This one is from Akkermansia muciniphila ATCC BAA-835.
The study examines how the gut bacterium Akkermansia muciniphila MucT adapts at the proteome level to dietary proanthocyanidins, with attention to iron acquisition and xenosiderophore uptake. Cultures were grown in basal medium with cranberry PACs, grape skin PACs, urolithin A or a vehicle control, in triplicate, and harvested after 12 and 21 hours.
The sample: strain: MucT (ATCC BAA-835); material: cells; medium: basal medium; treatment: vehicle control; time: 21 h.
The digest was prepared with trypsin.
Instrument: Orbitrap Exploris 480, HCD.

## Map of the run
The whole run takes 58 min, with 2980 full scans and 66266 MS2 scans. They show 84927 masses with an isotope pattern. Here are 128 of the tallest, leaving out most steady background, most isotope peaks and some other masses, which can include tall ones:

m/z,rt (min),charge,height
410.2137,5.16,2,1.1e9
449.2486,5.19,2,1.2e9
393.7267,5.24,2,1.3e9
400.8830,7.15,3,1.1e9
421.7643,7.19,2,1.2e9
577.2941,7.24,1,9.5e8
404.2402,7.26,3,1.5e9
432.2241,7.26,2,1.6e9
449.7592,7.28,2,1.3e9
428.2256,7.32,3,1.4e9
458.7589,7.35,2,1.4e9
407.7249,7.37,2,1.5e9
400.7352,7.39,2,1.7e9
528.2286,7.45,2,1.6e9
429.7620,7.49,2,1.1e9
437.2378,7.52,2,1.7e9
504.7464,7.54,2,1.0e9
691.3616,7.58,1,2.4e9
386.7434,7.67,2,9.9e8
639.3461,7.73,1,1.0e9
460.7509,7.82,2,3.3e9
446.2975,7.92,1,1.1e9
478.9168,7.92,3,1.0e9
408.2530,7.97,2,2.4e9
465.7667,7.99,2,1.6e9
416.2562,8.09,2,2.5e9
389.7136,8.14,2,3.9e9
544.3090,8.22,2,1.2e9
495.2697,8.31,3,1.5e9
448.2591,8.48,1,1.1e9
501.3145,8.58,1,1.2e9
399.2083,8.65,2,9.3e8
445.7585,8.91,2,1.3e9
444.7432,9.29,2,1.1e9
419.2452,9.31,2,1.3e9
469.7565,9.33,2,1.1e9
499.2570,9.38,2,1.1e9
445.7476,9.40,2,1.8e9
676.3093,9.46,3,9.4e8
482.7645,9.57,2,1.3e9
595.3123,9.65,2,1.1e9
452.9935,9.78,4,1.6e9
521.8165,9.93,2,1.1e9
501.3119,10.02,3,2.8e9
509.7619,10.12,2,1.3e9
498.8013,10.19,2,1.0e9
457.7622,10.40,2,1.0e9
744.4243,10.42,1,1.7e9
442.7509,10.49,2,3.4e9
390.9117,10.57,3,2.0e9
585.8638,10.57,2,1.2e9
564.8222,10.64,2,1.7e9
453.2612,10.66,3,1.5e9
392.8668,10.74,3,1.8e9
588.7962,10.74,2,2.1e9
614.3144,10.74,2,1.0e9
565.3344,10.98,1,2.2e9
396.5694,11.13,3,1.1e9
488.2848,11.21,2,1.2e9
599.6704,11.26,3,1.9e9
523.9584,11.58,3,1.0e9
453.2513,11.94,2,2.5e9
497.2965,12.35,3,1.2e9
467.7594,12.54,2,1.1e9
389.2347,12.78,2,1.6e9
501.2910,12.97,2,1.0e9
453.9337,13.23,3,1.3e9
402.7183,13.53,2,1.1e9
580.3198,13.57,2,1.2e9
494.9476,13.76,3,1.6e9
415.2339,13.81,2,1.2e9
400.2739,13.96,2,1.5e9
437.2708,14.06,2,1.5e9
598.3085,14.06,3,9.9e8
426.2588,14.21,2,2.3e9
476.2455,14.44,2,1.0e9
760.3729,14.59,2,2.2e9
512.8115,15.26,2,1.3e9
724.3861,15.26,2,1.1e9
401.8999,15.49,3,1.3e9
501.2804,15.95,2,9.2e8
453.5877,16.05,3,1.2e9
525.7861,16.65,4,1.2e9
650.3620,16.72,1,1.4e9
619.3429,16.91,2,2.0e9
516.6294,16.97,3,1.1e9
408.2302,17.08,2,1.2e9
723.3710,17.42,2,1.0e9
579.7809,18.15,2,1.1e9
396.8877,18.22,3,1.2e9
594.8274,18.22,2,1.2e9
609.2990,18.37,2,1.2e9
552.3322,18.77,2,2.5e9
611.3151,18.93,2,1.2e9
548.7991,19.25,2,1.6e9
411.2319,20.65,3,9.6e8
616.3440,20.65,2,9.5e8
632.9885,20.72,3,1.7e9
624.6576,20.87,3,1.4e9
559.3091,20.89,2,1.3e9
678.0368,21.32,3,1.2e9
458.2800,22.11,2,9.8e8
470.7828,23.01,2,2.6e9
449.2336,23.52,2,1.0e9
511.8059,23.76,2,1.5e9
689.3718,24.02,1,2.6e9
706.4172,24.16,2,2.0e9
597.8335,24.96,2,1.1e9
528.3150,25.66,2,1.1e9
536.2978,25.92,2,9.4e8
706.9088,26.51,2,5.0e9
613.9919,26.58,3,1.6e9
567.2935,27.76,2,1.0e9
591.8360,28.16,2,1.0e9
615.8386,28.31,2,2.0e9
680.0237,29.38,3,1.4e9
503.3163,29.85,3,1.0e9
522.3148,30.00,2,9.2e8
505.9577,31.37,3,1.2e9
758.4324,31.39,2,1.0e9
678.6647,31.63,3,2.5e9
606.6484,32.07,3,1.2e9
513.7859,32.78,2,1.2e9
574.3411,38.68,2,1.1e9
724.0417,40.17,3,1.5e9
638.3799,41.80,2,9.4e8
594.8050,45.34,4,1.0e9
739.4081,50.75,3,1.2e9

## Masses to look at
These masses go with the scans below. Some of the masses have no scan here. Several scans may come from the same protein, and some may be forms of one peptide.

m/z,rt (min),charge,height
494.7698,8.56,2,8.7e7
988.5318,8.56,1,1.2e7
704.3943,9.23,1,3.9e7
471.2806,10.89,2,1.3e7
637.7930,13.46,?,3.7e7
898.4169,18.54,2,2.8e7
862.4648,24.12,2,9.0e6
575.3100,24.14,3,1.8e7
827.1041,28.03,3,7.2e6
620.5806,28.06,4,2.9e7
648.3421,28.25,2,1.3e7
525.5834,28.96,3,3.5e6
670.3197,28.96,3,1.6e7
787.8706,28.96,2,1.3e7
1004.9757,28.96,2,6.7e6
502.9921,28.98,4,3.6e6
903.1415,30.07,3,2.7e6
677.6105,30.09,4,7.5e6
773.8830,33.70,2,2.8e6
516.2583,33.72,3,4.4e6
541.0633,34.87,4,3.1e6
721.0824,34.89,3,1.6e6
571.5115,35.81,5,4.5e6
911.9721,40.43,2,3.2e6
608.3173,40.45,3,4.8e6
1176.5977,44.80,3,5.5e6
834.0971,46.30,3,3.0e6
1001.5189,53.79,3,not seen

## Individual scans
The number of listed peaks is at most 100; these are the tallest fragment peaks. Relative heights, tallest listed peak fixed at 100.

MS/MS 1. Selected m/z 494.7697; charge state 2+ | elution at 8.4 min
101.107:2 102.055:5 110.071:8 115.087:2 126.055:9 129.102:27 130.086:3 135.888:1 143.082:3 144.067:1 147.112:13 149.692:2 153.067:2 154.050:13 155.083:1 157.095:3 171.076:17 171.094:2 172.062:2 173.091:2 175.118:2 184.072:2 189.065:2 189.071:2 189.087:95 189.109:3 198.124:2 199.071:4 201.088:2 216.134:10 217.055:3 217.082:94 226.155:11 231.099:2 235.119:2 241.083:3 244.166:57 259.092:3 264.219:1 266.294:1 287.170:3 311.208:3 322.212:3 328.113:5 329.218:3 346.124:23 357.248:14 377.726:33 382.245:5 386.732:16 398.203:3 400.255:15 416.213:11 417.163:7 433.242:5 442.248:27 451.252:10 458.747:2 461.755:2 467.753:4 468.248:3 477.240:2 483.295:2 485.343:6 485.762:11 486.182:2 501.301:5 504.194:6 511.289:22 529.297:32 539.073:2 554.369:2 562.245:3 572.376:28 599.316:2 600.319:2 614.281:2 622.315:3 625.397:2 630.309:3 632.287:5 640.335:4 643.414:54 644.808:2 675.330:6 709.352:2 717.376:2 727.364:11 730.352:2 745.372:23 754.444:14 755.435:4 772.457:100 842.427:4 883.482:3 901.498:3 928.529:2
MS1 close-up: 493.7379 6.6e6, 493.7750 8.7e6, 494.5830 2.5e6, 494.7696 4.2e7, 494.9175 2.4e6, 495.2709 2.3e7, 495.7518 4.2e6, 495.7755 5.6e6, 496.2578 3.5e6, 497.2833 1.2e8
First choice: SEEASKLPK - high
From: NADH-quinone oxidoreductase subunit L (CXT95_03730, A0A2N8IF37)
Fragment matches: y7 = 772.457, a2 = 189.087, b2 = 217.082, y2 = 244.166, y6 = 643.414, y7-H2O^2 = 377.726, y5 = 572.376, y1-H2O = 129.102, y8-H2O^2 = 442.248, b3 = 346.124, b7 = 745.372, y7^2 = 386.732, internal ASKL = 400.255, y7-H2O = 754.444, y3 = 357.248, y1 = 147.112, precursor-H2O^2 = 485.762, internal EASK = 416.213, y2-H2O = 226.155, b7-H2O = 727.364, internal SK = 216.134, y8^2 = 451.252, b4 = 417.163, b5 = 504.194, y4 = 485.343, immonium E = 102.055, b6 = 632.287, b3-H2O = 328.113, b8 = 842.427, y7-NH3 = 755.435, b2-H2O = 199.071, y6^2 = 322.212, internal EE-H2O = 241.083, y8-H2O = 883.482, y1-NH3 = 130.086, internal ASK = 287.170, internal EE = 259.092, y8 = 901.498, internal SKL = 329.218, internal SKL-H2O = 311.208, y6-H2O = 625.397, internal EA-CO = 173.091, internal EA = 201.088, internal EE-CO = 231.099, b6-H2O = 614.281, b5-H2O = 486.182, internal SK-H2O = 198.124, a7 = 717.376, y5-H2O = 554.369, immonium K = 101.107

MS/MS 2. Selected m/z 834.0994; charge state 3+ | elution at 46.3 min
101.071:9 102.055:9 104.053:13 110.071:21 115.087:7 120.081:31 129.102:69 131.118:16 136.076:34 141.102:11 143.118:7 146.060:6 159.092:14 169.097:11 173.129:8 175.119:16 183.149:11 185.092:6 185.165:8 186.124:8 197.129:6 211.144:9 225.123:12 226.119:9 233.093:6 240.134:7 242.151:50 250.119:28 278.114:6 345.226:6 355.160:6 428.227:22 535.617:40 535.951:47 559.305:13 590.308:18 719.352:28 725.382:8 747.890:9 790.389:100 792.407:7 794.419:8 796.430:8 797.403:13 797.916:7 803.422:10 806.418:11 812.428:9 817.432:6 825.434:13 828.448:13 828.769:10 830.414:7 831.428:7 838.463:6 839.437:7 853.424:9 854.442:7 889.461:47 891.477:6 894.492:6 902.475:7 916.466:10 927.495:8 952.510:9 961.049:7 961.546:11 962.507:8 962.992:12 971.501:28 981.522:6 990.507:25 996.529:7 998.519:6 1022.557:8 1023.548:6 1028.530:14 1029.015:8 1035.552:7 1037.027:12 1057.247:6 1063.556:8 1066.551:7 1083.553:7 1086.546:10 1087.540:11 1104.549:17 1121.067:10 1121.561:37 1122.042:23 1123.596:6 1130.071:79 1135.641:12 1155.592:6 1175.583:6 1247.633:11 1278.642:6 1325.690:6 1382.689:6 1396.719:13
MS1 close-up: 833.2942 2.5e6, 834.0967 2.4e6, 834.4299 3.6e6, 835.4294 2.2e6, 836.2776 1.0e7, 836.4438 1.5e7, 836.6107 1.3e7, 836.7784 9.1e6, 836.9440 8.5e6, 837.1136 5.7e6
First choice: IQWMPRPIISCANTVAENMGIR - fairly high
From: NADH-quinone oxidoreductase subunit L (CXT95_03730, A0A2N8IF37)
Fragment matches: y7 = 790.389, y20^2 = 1130.071, b2 = 242.151, y8 = 889.461, y20-NH3^2 = 1121.561, y6 = 719.352, y18^2 = 971.501, y9 = 990.507, b3 = 428.227, y5 = 590.308, y10 = 1104.549, y1 = 175.119, immonium W = 159.092, y19-NH3^2 = 1028.530, immonium M = 104.053, b14-H2O^2 = 797.403, b12 = 1396.719, y18-NH3^2 = 962.992, b9 = 1135.641, y19^2 = 1037.027, b2-NH3 = 225.123, y10-NH3 = 1087.540, b14^2 = 806.418, internal PI-CO = 183.149, y20-H2O^2 = 1121.067, y10-H2O = 1086.546, internal PI = 211.144, immonium E = 102.055, b6 = 812.428, immonium Q = 101.071, y18-H2O^2 = 962.507, b8 = 1022.557, b6-H2O = 794.419, b11 = 1325.690, y3 = 345.226, b16^2 = 891.477, y11 = 1175.583

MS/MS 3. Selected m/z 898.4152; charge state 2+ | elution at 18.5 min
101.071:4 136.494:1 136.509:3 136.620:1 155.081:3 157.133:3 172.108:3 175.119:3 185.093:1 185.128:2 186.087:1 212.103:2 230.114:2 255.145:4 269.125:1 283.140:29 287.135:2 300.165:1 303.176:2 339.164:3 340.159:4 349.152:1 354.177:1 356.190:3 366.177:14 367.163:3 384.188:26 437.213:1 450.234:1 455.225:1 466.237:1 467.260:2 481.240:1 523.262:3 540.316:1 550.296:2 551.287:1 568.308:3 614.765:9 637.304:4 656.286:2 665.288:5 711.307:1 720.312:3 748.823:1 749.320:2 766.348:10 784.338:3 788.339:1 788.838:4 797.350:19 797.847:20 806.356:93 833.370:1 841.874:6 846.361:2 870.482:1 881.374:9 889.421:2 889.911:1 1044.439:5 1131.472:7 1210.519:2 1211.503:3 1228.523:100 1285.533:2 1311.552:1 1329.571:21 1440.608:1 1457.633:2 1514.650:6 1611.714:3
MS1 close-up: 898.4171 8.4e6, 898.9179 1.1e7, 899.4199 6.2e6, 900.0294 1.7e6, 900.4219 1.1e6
First choice: LAPGQTPSYDENGYQR - high
From: NADH-quinone oxidoreductase subunit L (CXT95_03730, A0A2N8IF37)
Fragment matches: y10 = 1228.523, y14^2 = 806.356, internal PGQ = 283.140, internal PGQT = 384.188, y11 = 1329.571, y14-NH3^2 = 797.847, y14-H2O^2 = 797.350, y6 = 766.348, y10^2 = 614.765, y7 = 881.374, y9 = 1131.472, y15^2 = 841.874, y13 = 1514.650, y8 = 1044.439, y11^2 = 665.288, y5 = 637.304, immonium Q = 101.071, internal PG = 155.081, y4 = 523.262, y1 = 175.119, y10-NH3 = 1211.503, y14 = 1611.714, b6 = 568.308, y12-H2O^2 = 720.312, a2 = 157.133, b6-H2O = 550.296, internal GQT = 287.135, y10-H2O = 1210.519, y12 = 1457.633, y2 = 303.176, b2 = 185.128, internal QT-H2O = 212.103, internal QT = 230.114, y11-H2O^2 = 656.286, b5 = 467.260, y6-NH3 = 749.320, y13-H2O^2 = 748.823, y11-H2O = 1311.552, internal PGQTP = 481.240, internal GYQ = 349.152, internal PS = 185.093, internal APGQ = 354.177, internal GQ = 186.087, a6 = 540.316, b6-NH3 = 551.287, y3 = 466.237, b5-NH3 = 450.234, internal GQT-H2O = 269.125, y12-NH3 = 1440.608

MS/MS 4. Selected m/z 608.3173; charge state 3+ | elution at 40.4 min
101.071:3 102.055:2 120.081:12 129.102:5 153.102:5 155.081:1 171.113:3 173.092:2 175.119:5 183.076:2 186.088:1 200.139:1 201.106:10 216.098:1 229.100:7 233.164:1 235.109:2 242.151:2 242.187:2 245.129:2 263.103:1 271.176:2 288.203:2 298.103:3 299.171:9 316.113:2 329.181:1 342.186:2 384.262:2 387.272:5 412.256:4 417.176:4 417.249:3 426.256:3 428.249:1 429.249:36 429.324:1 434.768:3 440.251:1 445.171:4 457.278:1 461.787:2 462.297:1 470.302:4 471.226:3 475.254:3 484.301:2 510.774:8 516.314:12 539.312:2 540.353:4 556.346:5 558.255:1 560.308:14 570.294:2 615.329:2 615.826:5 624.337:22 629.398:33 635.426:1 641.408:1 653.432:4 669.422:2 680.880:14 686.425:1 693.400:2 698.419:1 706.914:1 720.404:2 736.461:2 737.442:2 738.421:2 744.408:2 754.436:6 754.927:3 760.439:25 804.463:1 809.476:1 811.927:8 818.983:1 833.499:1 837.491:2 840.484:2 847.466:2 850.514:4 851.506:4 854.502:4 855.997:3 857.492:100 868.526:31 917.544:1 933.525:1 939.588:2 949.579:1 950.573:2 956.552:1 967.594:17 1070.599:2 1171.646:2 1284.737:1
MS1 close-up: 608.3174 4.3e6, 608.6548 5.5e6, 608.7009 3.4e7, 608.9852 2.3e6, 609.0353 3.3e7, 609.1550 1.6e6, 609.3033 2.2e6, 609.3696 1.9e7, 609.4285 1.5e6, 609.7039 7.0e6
First choice: EADFLQVAGMLGRPYR - high
From: Riboflavin biosynthesis protein (Amuc_0748, B2UQ49)
Fragment matches: y11^2 = 624.337, y12^2 = 680.880, y10^2 = 560.308, immonium F = 120.081, y9^2 = 510.774, y14^2 = 811.927, y1 = 175.119, y11-NH3^2 = 615.826, b4-H2O = 445.171, y8^2 = 475.254, immonium Q = 101.071, b3-H2O = 298.103, a2 = 173.092, a1 = 102.055, b3 = 316.113, b2-H2O = 183.076, y6-NH3 = 744.408, b5-H2O = 558.255
Likely co-fragmented peptide: IGQLKLTNVPMLEVLR/3 at m/z 608.70, with b2 = 171.113, y2 = 288.203, b3 = 299.171, y3 = 387.272, b4 = 412.256, y4 = 516.314, b5 = 540.353, y5 = 629.398, b6 = 653.432, y6 = 760.439, y7 = 857.492, b8 = 868.526, b9 = 967.594, y9 = 1070.599, y10 = 1171.646, y11 = 1284.737

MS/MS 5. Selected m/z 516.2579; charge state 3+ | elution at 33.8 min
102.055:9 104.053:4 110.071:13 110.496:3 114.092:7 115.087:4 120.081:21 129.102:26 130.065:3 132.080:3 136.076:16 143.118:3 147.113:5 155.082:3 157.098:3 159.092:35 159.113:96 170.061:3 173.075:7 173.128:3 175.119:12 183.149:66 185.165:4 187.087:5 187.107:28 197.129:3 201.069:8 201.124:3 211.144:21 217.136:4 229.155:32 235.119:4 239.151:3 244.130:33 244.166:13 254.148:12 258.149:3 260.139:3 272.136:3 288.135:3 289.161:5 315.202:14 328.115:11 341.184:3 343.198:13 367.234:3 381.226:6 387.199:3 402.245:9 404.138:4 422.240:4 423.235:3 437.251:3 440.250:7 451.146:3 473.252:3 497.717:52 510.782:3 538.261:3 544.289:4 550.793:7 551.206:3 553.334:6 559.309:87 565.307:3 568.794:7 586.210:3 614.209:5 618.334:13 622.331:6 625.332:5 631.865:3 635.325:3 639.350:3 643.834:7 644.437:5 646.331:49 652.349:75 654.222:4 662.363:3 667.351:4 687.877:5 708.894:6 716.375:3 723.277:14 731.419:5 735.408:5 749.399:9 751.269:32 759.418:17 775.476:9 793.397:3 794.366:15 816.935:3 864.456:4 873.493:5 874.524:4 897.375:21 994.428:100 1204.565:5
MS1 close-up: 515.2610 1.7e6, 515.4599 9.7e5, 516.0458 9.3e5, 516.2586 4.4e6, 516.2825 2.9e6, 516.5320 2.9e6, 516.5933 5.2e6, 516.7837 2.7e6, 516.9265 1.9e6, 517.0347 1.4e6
First choice: SVGVPIPCFCYHPK - high
From: NADH-quinone oxidoreductase subunit L (CXT95_03730, A0A2N8IF37)
Fragment matches: y8 = 994.428, a2 = 159.113, y8^2 = 497.717, b3 = 244.130, internal PCFCYH = 751.269, b2 = 187.107, y1-H2O = 129.102, immonium F = 120.081, y7 = 897.375, immonium Y = 136.076, y6 = 794.366, a4 = 315.202, y2 = 244.166, immonium H = 110.071, b4 = 343.198, internal GVP = 254.148, b5 = 440.250, y3 = 381.226, b6 = 553.334, internal PCFCY = 614.209, y1 = 147.113, y10 = 1204.565, y4 = 544.289, b5-H2O = 422.240, internal CYH = 404.138, internal PCFC = 451.146, internal FCYH = 551.206, internal GVPI = 367.234
Likely co-fragmented peptide: VRFNEIWPRELGYINR/4 at m/z 516.28, with y1 = 175.119, y2 = 289.161, y3 = 402.245, y4 = 565.307, y5 = 622.331, b5 = 646.331, b6 = 759.418, y7 = 864.456

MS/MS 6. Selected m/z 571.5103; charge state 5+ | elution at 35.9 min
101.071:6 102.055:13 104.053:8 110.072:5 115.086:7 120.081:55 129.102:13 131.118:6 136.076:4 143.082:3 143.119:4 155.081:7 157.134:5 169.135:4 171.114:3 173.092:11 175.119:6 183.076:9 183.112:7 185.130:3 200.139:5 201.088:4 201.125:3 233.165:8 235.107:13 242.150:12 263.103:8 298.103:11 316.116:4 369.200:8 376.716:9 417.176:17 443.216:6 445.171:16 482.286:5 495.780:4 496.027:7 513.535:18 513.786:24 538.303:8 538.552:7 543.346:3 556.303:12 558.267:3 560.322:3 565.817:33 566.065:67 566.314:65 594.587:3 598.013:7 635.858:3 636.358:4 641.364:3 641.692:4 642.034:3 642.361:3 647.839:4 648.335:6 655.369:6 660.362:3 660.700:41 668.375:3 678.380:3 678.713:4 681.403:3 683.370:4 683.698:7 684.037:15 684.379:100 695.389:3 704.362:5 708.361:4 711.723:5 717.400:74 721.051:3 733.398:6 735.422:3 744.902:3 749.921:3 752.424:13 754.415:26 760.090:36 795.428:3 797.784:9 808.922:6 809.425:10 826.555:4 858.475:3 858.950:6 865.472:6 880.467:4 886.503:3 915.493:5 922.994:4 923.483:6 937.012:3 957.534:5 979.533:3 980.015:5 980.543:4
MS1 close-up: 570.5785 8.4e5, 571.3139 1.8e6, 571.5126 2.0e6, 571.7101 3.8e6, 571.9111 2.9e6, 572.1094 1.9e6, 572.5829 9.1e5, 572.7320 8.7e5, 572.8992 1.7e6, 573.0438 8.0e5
First choice: EADFLQVAGMLGRPYRWKGPVIHGR - fairly high
From: Riboflavin biosynthesis protein (Amuc_0748, B2UQ49)
Fragment matches: y18^3 = 684.379, y19^3 = 717.400, immonium F = 120.081, y17^3 = 660.700, y20^3 = 760.090, b4-H2O = 445.171, a1 = 102.055, internal DF-CO = 235.107, internal LQ = 242.150, a2 = 173.092, b3-H2O = 298.103, b2-H2O = 183.076, y21^3 = 797.784, immonium M = 104.053, y3 = 369.200, internal DF = 263.103, y15^3 = 598.013, internal GP = 155.081, immonium Q = 101.071, y1 = 175.119, y4 = 482.286, immonium H = 110.072, y16^3 = 641.692, internal VA-CO = 143.119, b2 = 201.088, b3 = 316.116, immonium Y = 136.076, internal VA = 171.114, y7 = 735.422, y14^3 = 560.322

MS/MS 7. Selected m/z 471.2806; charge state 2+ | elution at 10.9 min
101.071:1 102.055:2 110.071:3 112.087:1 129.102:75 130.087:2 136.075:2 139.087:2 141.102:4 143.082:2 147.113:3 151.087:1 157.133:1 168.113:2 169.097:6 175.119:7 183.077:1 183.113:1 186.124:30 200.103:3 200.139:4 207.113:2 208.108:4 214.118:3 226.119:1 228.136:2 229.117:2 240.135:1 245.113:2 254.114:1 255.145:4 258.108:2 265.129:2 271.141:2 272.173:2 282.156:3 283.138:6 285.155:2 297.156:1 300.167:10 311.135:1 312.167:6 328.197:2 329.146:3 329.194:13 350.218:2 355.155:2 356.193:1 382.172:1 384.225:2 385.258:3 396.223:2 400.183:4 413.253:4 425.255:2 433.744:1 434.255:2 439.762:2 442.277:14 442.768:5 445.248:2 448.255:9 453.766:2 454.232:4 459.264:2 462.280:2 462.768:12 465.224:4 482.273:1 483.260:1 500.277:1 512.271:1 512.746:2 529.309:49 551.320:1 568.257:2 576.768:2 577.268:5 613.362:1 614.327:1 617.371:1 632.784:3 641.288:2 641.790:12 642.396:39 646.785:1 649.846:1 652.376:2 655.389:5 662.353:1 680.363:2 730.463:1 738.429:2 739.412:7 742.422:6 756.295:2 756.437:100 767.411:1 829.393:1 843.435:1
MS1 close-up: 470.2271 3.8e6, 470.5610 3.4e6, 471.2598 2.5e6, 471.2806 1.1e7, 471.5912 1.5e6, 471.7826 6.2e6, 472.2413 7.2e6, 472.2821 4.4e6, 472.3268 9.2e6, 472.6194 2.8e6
First choice: GKNLSIGPR - high
From: NADH-quinone oxidoreductase subunit L (CXT95_03730, A0A2N8IF37)
Fragment matches: y7 = 756.437, y5 = 529.309, y6 = 642.396, b2 = 186.124, y4 = 442.277, y3 = 329.194, precursor-NH3^2 = 462.768, b3 = 300.167, y7-NH3 = 739.412, y1 = 175.119, b3-NH3 = 283.138, b2-NH3 = 169.097, y3-NH3 = 312.167, y8^2 = 442.768, internal NL-CO = 200.139, b4 = 413.253, y2-NH3 = 255.145, b3-H2O = 282.156, a4 = 385.258, precursor-H2O^2 = 462.280, b4-NH3 = 396.223, b7-H2O = 652.376, internal NL = 228.136, y2 = 272.173, b8^2 = 384.225, y4-NH3 = 425.255, b2-H2O = 168.113, y7-H2O = 738.429, y8-NH3^2 = 434.255, b5 = 500.277, immonium R-NH3 = 112.087, b6 = 613.362, b5-H2O = 482.273, b5-NH3 = 483.260

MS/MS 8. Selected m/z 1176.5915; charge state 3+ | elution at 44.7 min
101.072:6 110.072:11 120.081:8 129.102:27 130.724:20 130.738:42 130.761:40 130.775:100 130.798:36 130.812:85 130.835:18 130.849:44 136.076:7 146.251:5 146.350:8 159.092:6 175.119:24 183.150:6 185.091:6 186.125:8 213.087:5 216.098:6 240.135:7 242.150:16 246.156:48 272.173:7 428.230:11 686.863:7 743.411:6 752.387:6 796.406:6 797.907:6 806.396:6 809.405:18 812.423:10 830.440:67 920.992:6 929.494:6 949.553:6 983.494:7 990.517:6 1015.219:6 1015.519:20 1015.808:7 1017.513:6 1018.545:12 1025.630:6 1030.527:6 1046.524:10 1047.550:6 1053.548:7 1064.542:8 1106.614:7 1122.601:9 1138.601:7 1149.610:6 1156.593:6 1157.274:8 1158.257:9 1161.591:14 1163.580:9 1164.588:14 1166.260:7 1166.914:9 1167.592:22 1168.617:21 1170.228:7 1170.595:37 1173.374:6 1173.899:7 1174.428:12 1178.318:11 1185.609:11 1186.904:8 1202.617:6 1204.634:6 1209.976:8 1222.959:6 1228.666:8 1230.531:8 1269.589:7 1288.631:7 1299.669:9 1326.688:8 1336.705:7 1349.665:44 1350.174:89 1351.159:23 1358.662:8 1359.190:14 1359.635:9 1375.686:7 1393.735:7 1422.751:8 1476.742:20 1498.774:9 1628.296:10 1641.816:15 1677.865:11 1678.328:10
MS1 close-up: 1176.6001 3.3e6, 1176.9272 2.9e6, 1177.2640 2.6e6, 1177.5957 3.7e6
Compared with scan 2, this peptide measures about 1027.48 Da heavier. Recurring here: scan 2's b2, b3, b6 and y1.
First choice: IQWMPRPIISCANTVAENMGIRTDSPLASEAR - fairly high
From: NADH-quinone oxidoreductase subunit L (CXT95_03730, A0A2N8IF37)
Fragment matches: y26-NH3^2 = 1350.174, y8 = 830.440, y2 = 246.156, b24^2 = 1349.665, precursor-H2O^3 = 1170.595, y1 = 175.119, y28-NH3^2 = 1476.742, y15^2 = 809.405, b2 = 242.150, b30^2 = 1641.816, b3 = 428.230, y10 = 1046.524, b6 = 812.423, b21^2 = 1163.580, y26^2 = 1358.662, y13^2 = 686.863, b14-NH3^2 = 797.907, y11 = 1202.617, immonium W = 159.092, y14^2 = 752.387, immonium Q = 101.072, y7 = 743.411

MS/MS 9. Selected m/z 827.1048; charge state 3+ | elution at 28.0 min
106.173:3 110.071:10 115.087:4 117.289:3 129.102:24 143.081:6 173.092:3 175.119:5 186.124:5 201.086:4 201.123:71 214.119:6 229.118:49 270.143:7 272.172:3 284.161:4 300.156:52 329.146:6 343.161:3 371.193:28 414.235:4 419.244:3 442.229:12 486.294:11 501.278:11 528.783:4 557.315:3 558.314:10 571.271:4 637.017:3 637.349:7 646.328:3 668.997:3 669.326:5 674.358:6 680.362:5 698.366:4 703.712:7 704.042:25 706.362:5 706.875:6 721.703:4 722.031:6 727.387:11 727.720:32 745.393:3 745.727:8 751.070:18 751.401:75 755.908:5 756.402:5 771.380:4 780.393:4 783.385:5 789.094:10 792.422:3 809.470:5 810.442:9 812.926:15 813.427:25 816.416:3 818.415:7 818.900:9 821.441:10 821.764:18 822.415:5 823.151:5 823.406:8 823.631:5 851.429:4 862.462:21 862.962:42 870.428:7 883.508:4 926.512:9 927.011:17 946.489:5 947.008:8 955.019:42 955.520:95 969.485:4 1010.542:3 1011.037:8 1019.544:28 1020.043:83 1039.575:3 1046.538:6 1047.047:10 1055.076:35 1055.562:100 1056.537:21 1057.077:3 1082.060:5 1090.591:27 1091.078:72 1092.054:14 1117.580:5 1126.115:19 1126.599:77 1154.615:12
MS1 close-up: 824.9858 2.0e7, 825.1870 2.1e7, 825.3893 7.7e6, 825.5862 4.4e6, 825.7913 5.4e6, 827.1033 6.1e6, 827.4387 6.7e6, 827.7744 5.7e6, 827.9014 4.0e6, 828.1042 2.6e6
First choice: DIAAAEGKVNVQINGTWHRFPR - high
From: NADH-quinone oxidoreductase subunit L (CXT95_03730, A0A2N8IF37)
Fragment matches: y16^2+i = 955.520, a2 = 201.123, b3 = 300.156, b2 = 229.118, y16^2 = 955.019, y14^2+i = 862.962, y18^2 = 1055.076, y17^2 = 1019.544, b4 = 371.193, y19^2 = 1090.591, y13^2+i = 813.427, y14^2 = 862.462, y8 = 1056.537, y20^2 = 1126.115, y20^3 = 751.070, y15^2+i = 927.011, y13^2 = 812.926, b5 = 442.229, y19^3 = 727.387, immonium H = 110.071, y4-NH3 = 558.314, precursor-NH3^3 = 821.441, y18-NH3^2+i = 1047.047, y15^2 = 926.512, y17-NH3^2 = 1011.037, internal AAA = 214.119, internal AAEG = 329.146, y18-NH3^2 = 1046.538, y1 = 175.119, y20-NH3^2 = 1117.580, b8 = 756.402, y11^2 = 706.362, y12^2 = 755.908, y19-NH3^2 = 1082.060, a5 = 414.235, b6 = 571.271, y8^2 = 528.783, y17-H2O^2 = 1010.542, internal AAAE = 343.161, y2 = 272.172, y3 = 419.244

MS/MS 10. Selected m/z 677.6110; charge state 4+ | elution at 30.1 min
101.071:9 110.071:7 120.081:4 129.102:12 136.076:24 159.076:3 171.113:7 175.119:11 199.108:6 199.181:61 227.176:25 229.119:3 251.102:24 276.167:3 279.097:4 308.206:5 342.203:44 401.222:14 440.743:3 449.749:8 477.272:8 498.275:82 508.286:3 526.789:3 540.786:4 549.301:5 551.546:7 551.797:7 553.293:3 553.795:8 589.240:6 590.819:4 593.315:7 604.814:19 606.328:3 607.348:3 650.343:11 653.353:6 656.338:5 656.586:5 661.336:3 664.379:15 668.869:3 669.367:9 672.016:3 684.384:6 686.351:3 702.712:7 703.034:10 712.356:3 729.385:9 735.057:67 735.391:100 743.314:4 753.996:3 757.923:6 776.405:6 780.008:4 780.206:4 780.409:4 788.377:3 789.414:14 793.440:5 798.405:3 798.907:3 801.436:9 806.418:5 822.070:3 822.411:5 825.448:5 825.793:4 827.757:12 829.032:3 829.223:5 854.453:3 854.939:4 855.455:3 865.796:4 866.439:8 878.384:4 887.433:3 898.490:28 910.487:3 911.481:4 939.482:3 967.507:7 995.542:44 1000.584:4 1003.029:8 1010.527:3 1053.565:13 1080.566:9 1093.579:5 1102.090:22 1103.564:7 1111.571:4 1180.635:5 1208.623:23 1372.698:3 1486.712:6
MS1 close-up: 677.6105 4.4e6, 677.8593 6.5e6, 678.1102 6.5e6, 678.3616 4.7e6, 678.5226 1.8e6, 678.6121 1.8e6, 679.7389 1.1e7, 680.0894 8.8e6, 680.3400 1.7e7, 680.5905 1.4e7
First choice: LLDYPTANIRPGCGLQPPHGVYAVR - high
From: Riboflavin biosynthesis protein (Amuc_0748, B2UQ49)
Fragment matches: y21^3+i = 735.391, y9^2 = 498.275, y21^3 = 735.057, a2 = 199.181, b3 = 342.203, y9 = 995.542, y8 = 898.490, b2 = 227.176, internal DY-CO = 251.102, immonium Y = 136.076, b23-H2O^2 = 1208.623, y21^2 = 1102.090, y6 = 664.379, y22^3 = 789.414, y7^2 = 401.222, y20^2 = 1053.565, y23^3 = 827.757, y1 = 175.119, immonium Q = 101.071, y7 = 801.436, y8^2 = 449.749, y10-NH3^2 = 553.795, y19^2 = 1003.029, immonium H = 110.071, y20^3 = 702.712, y18^2 = 967.507, internal GL = 171.113, internal PT = 199.108, y21-NH3^2 = 1093.579, internal DY = 279.097, y4 = 508.286, internal LD = 229.119, y17^2 = 910.487

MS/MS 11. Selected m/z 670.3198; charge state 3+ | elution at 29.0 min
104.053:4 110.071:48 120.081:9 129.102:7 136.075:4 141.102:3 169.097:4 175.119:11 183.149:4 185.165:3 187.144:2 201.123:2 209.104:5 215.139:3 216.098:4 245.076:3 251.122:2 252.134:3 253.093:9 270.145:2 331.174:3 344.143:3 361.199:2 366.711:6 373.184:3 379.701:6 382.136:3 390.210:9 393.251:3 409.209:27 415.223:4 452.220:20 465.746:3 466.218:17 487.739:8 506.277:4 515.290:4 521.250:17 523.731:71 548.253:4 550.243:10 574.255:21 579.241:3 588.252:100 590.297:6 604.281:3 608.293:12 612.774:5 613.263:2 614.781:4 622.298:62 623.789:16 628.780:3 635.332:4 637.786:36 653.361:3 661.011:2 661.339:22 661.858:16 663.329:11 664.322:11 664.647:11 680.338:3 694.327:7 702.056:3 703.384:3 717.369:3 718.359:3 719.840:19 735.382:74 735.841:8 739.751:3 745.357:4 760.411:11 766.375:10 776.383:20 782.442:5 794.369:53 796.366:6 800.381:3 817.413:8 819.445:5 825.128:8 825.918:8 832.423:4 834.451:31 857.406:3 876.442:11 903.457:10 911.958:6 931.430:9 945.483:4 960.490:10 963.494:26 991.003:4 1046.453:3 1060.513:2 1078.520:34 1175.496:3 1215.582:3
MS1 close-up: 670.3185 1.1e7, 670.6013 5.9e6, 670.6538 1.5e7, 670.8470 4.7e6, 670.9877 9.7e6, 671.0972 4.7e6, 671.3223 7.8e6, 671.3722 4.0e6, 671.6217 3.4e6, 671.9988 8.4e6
First choice: FMRDIMHDEVLTMSQR - high
From: NADH-quinone oxidoreductase subunit L (CXT95_03730, A0A2N8IF37)
Fragment matches: b9^2 = 588.252, y6 = 735.382, b8^2 = 523.731, y5 = 622.298, b6 = 794.369, immonium H = 110.071, b10^2 = 637.786, y9 = 1078.520, y7 = 834.451, y8 = 963.494, b7^2 = 466.218, y4 = 521.250, y10^2 = 608.293, precursor-H2O^3 = 664.322, y1 = 175.119, b5 = 663.329, precursor-NH3^3 = 664.647, b4 = 550.243, a6 = 766.375, y3 = 390.210, internal HD = 253.093, immonium F = 120.081, b7 = 931.430, b12-H2O^2 = 735.841, b11^2 = 694.327, b3-H2O^2 = 209.104, a5 = 635.332, immonium M = 104.053, y8-H2O = 945.483, internal SQ = 216.098, internal HDE = 382.136, y3-NH3 = 373.184, y6-NH3 = 718.359, internal DE = 245.076, y14-NH3^2 = 857.406, internal LT = 215.139, b9 = 1175.496, y10 = 1215.582, internal DEV = 344.143, b8 = 1046.453, y5-H2O = 604.281, b10-H2O^2 = 628.780, y6-H2O = 717.369, b9-H2O^2 = 579.241, y9-H2O = 1060.513, internal LT-CO = 187.144, a2 = 251.122

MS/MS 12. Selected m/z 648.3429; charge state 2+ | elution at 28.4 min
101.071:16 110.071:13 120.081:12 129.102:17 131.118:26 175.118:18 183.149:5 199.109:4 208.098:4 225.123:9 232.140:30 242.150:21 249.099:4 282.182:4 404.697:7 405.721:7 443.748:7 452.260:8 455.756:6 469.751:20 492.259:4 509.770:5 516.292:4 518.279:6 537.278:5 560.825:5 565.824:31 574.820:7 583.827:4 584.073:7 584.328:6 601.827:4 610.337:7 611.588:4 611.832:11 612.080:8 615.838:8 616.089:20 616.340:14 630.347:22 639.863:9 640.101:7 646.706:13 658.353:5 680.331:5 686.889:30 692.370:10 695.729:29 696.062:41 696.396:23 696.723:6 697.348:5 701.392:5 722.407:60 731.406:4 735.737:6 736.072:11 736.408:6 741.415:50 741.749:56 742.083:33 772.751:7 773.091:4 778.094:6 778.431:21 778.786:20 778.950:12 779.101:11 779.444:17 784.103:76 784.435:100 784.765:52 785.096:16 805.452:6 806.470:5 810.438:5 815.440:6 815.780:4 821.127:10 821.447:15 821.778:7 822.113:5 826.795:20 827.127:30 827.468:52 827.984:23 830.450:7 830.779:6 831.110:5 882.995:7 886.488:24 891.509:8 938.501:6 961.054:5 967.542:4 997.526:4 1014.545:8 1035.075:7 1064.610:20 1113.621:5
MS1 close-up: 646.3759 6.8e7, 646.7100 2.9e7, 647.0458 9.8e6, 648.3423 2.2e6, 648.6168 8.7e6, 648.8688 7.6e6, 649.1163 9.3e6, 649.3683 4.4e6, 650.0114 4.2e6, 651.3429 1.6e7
First choice: GTFNAITVYPGR - fairly high
From: NADH-quinone oxidoreductase subunit L (CXT95_03730, A0A2N8IF37)
Fragment matches: y2 = 232.140, y1 = 175.118, immonium F = 120.081, y6 = 692.370, y7 = 805.452, y4 = 492.259

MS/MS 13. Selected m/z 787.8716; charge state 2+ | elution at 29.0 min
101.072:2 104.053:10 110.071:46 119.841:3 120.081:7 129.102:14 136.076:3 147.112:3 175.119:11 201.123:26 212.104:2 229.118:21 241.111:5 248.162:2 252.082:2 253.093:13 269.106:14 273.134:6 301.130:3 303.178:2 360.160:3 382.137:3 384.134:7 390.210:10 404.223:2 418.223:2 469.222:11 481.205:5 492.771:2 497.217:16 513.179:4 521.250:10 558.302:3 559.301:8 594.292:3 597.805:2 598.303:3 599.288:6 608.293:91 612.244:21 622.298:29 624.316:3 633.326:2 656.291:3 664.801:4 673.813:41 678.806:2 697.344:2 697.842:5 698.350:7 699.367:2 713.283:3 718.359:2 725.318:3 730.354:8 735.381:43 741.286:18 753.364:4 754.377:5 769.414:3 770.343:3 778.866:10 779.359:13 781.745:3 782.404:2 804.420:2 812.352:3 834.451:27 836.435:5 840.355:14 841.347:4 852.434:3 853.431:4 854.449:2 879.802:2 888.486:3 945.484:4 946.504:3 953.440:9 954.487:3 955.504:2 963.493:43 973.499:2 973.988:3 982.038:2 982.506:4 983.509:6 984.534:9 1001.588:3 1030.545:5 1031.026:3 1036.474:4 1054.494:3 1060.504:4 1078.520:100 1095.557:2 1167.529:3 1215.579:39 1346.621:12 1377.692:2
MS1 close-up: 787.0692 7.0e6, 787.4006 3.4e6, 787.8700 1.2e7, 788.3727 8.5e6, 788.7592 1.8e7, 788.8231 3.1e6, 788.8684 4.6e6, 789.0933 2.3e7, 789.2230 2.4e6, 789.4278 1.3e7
Against scan 11, this peptide measures about 434.21 Da lighter. Shared peaks include scan 11's y4, y5, y6, y7, y8, y9, y10 and y10^2. Shifted by that mass: that scan's b5 to 229.118 (b2 here), b6 to 360.160 (b3 here), b7 to 497.217 (b4 here), b8 to 612.244 (b5 here), b9 to 741.286 (b6 here).
First choice: DIMHDEVLTMSQR - high
From: NADH-quinone oxidoreductase subunit L (CXT95_03730, A0A2N8IF37)
Fragment matches: y9 = 1078.520, y10^2 = 608.293, immonium H = 110.071, y8 = 963.493, y6 = 735.381, y11^2 = 673.813, y10 = 1215.579, y5 = 622.298, y7 = 834.451, a2 = 201.123, b5 = 612.244, b2 = 229.118, b6 = 741.286, b4 = 497.217, b7 = 840.355, internal MH = 269.106, precursor-NH3^2 = 779.359, internal HD = 253.093, y11 = 1346.621, a4 = 469.222, y1 = 175.119, immonium M = 104.053, precursor-H2O^2 = 778.866, y4 = 521.250, y3 = 390.210, b8 = 953.440, y12^2 = 730.354, internal MHD = 384.134, y10-H2O^2 = 599.288, internal MH-CO = 241.111, internal HDEV = 481.205, b9-H2O = 1036.474, y8-H2O = 945.484, internal MHDE = 513.179, y9-H2O = 1060.504, b9 = 1054.494, internal HDE = 382.137, b3 = 360.160, b10-H2O = 1167.529, y2 = 303.178, y6-NH3 = 718.359, immonium Q = 101.072

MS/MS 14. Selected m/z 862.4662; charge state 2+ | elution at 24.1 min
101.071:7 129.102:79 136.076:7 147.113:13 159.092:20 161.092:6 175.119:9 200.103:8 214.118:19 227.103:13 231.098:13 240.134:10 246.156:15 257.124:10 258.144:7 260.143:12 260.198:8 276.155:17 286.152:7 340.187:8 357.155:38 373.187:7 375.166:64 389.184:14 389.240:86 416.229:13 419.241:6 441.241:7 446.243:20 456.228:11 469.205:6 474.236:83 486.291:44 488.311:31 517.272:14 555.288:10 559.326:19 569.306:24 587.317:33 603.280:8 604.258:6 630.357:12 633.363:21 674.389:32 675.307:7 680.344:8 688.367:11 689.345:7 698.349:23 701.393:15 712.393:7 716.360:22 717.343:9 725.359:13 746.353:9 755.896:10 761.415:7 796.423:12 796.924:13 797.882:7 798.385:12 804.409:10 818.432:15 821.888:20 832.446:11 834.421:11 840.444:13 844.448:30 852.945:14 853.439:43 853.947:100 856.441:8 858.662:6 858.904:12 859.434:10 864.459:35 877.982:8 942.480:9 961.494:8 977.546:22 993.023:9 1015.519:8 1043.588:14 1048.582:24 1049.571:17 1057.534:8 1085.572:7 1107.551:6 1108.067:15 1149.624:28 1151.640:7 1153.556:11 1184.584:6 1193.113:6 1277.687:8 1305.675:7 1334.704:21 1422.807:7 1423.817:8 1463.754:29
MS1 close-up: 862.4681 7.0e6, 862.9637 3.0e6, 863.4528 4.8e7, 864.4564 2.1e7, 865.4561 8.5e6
Against scan 9, this peptide measures about 755.37 Da lighter. Recurring here: scan 9's y1, y3 and y12^2.
First choice: VNVQINGTWHRFPR - fairly high
From: NADH-quinone oxidoreductase subunit L (CXT95_03730, A0A2N8IF37)
Fragment matches: precursor-NH3^2 = 853.947, precursor-H2O^2 = 853.439, immonium W = 159.092, b2 = 214.118, y9-NH3 = 1153.556, y12^2 = 755.896, y13-NH3^2 = 804.409, y1 = 175.119, a11 = 1277.687, b11 = 1305.675, y5 = 712.393, b4 = 441.241, immonium Q = 101.071, y3 = 419.241

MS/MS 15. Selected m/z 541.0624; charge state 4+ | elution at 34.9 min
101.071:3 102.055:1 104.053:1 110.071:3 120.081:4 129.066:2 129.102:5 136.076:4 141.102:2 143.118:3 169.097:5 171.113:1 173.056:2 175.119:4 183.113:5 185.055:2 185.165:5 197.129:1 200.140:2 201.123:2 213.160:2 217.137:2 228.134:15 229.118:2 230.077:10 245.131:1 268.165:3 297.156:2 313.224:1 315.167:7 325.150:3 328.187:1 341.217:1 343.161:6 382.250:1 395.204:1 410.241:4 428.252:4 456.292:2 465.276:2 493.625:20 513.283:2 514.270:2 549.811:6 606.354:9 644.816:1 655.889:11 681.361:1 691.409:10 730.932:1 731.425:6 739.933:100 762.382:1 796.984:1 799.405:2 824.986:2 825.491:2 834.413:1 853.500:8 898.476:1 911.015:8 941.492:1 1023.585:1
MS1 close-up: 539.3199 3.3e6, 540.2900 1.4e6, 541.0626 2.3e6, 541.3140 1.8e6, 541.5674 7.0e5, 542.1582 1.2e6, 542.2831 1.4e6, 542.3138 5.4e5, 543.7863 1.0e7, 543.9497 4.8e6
First choice: GAVLDGGIPAVLTFRTHPLAR - high
From: Riboflavin biosynthesis protein (Amuc_0748, B2UQ49)
Fragment matches: y13^2 = 739.933, y13^3 = 493.625, b3 = 228.134, y11^2 = 655.889, internal DGG = 230.077, y12^2 = 691.409, y10^2 = 606.354, y16^2 = 853.500, y17^2 = 911.015, internal LDGG = 343.161, y13-NH3^2 = 731.425, y9^2 = 549.811, internal VL-CO = 185.165, internal PA = 169.097, immonium F = 120.081, y1 = 175.119, a2 = 101.071, internal GIP = 268.165, internal AV-CO = 143.118, immonium H = 110.071, internal VL = 213.160, y15^2+i = 825.491, internal LD-CO = 201.123, b2 = 129.066, internal PA-CO = 141.102, a3 = 200.140, y4 = 456.292, internal LD = 229.118, y15^2 = 824.986, internal DG = 173.056, y13-H2O^2 = 730.932, b4 = 341.217, internal AV = 171.113, internal VLD = 328.187, a4 = 313.224

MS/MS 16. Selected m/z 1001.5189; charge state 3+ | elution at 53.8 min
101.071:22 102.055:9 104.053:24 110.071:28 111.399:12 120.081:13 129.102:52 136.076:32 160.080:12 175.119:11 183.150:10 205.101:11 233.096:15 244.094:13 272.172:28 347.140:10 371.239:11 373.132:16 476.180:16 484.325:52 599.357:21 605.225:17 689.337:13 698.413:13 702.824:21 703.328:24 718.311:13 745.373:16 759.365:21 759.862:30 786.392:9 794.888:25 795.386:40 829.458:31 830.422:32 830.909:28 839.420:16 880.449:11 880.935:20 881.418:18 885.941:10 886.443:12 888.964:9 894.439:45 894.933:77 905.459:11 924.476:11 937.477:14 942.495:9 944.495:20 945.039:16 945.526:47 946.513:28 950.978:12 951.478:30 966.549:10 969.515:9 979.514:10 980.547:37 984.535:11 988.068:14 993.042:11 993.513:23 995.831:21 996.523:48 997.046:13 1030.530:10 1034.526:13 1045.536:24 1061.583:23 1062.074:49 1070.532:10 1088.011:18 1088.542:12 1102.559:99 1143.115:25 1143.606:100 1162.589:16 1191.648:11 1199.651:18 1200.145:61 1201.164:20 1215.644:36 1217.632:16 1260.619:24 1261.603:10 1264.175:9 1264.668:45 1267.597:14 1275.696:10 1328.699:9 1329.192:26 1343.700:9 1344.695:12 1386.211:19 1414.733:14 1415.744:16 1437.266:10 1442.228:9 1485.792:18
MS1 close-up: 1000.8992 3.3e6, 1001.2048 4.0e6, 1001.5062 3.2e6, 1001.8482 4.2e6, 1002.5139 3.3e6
First choice: MTNEELYM(ox)VRHLAAQIGTDLVDIVPR with an M+2 precursor - low; or MTNEELYMVRH(ox)LAAQIGTDLVDIVPR with an M+2 precursor - very low
The doubt is over which residue is modified.
From: a variant or close relative of NADH-quinone oxidoreductase subunit L (CXT95_03730, A0A2N8IF37), if the peptide is right
Fragment matches (top candidate): y4 = 484.325, immonium Y = 136.076, y2 = 272.172, immonium H = 110.071, immonium M = 104.053, immonium Q = 101.071, y5 = 599.357, b5 = 605.225, b4 = 476.180, b2 = 233.096, b6 = 718.311, y6 = 698.413, a2 = 205.101, y1 = 175.119, y3 = 371.239, precursor-CH4SO^3 = 979.514, b3 = 347.140, immonium E = 102.055

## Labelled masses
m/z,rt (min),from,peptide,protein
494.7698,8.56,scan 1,SEEASKLPK,NADH-quinone oxidoreductase subunit L (A0A2N8IF37)
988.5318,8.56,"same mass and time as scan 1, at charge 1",SEEASKLPK,NADH-quinone oxidoreductase subunit L (A0A2N8IF37)
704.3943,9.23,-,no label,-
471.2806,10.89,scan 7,GKNLSIGPR,NADH-quinone oxidoreductase subunit L (A0A2N8IF37)
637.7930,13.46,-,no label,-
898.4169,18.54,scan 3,LAPGQTPSYDENGYQR,NADH-quinone oxidoreductase subunit L (A0A2N8IF37)
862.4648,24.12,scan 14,VNVQINGTWHRFPR,NADH-quinone oxidoreductase subunit L (A0A2N8IF37)
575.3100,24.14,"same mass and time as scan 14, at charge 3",VNVQINGTWHRFPR,NADH-quinone oxidoreductase subunit L (A0A2N8IF37)
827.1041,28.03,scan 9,DIAAAEGKVNVQINGTWHRFPR,NADH-quinone oxidoreductase subunit L (A0A2N8IF37)
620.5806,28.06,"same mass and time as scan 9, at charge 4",DIAAAEGKVNVQINGTWHRFPR,NADH-quinone oxidoreductase subunit L (A0A2N8IF37)
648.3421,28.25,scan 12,GTFNAITVYPGR,NADH-quinone oxidoreductase subunit L (A0A2N8IF37)
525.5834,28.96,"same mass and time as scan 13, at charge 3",DIMHDEVLTMSQR,NADH-quinone oxidoreductase subunit L (A0A2N8IF37)
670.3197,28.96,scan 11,FMRDIMHDEVLTMSQR,NADH-quinone oxidoreductase subunit L (A0A2N8IF37)
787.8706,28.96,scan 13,DIMHDEVLTMSQR,NADH-quinone oxidoreductase subunit L (A0A2N8IF37)
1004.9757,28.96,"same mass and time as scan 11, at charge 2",FMRDIMHDEVLTMSQR,NADH-quinone oxidoreductase subunit L (A0A2N8IF37)
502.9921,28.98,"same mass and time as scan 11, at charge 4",FMRDIMHDEVLTMSQR,NADH-quinone oxidoreductase subunit L (A0A2N8IF37)
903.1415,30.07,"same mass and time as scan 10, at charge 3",LLDYPTANIRPGCGLQPPHGVYAVR,Riboflavin biosynthesis protein (B2UQ49)
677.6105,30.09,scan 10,LLDYPTANIRPGCGLQPPHGVYAVR,Riboflavin biosynthesis protein (B2UQ49)
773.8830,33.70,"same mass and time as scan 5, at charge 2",SVGVPIPCFCYHPK,NADH-quinone oxidoreductase subunit L (A0A2N8IF37)
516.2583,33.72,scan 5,SVGVPIPCFCYHPK,NADH-quinone oxidoreductase subunit L (A0A2N8IF37)
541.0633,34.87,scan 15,GAVLDGGIPAVLTFRTHPLAR,Riboflavin biosynthesis protein (B2UQ49)
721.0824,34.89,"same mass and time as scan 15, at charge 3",GAVLDGGIPAVLTFRTHPLAR,Riboflavin biosynthesis protein (B2UQ49)
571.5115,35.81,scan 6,EADFLQVAGMLGRPYRWKGPVIHGR,Riboflavin biosynthesis protein (B2UQ49)
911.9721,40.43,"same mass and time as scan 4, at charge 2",EADFLQVAGMLGRPYR,Riboflavin biosynthesis protein (B2UQ49)
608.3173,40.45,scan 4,EADFLQVAGMLGRPYR,Riboflavin biosynthesis protein (B2UQ49)
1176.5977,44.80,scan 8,IQWMPRPIISCANTVAENMGIRTDSPLASEAR,NADH-quinone oxidoreductase subunit L (A0A2N8IF37)
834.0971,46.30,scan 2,IQWMPRPIISCANTVAENMGIR,NADH-quinone oxidoreductase subunit L (A0A2N8IF37)
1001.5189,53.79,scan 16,MTNEELYM(ox)VRHLAAQIGTDLVDIVPR with an M+2 precursor (uncertain),"a variant or close relative of NADH-quinone oxidoreductase subunit L (A0A2N8IF37), if the peptide is right"

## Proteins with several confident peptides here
- Scans 1, 2, 3, 5, 7, 8, 9, 11, 12, 13 and 14: 11 peptides of NADH-quinone oxidoreductase subunit L (CXT95_03730, A0A2N8IF37). These scans cover residues 2-32, 42-55, 75-122, 170-178 and 195-222 of its 578 residues. Scan 16 may belong here too.
- Scans 4, 6, 10 and 15: 4 peptides of Riboflavin biosynthesis protein (Amuc_0748, B2UQ49). These scans cover residues 41-61, 174-198 and 203-227 of its 311 residues.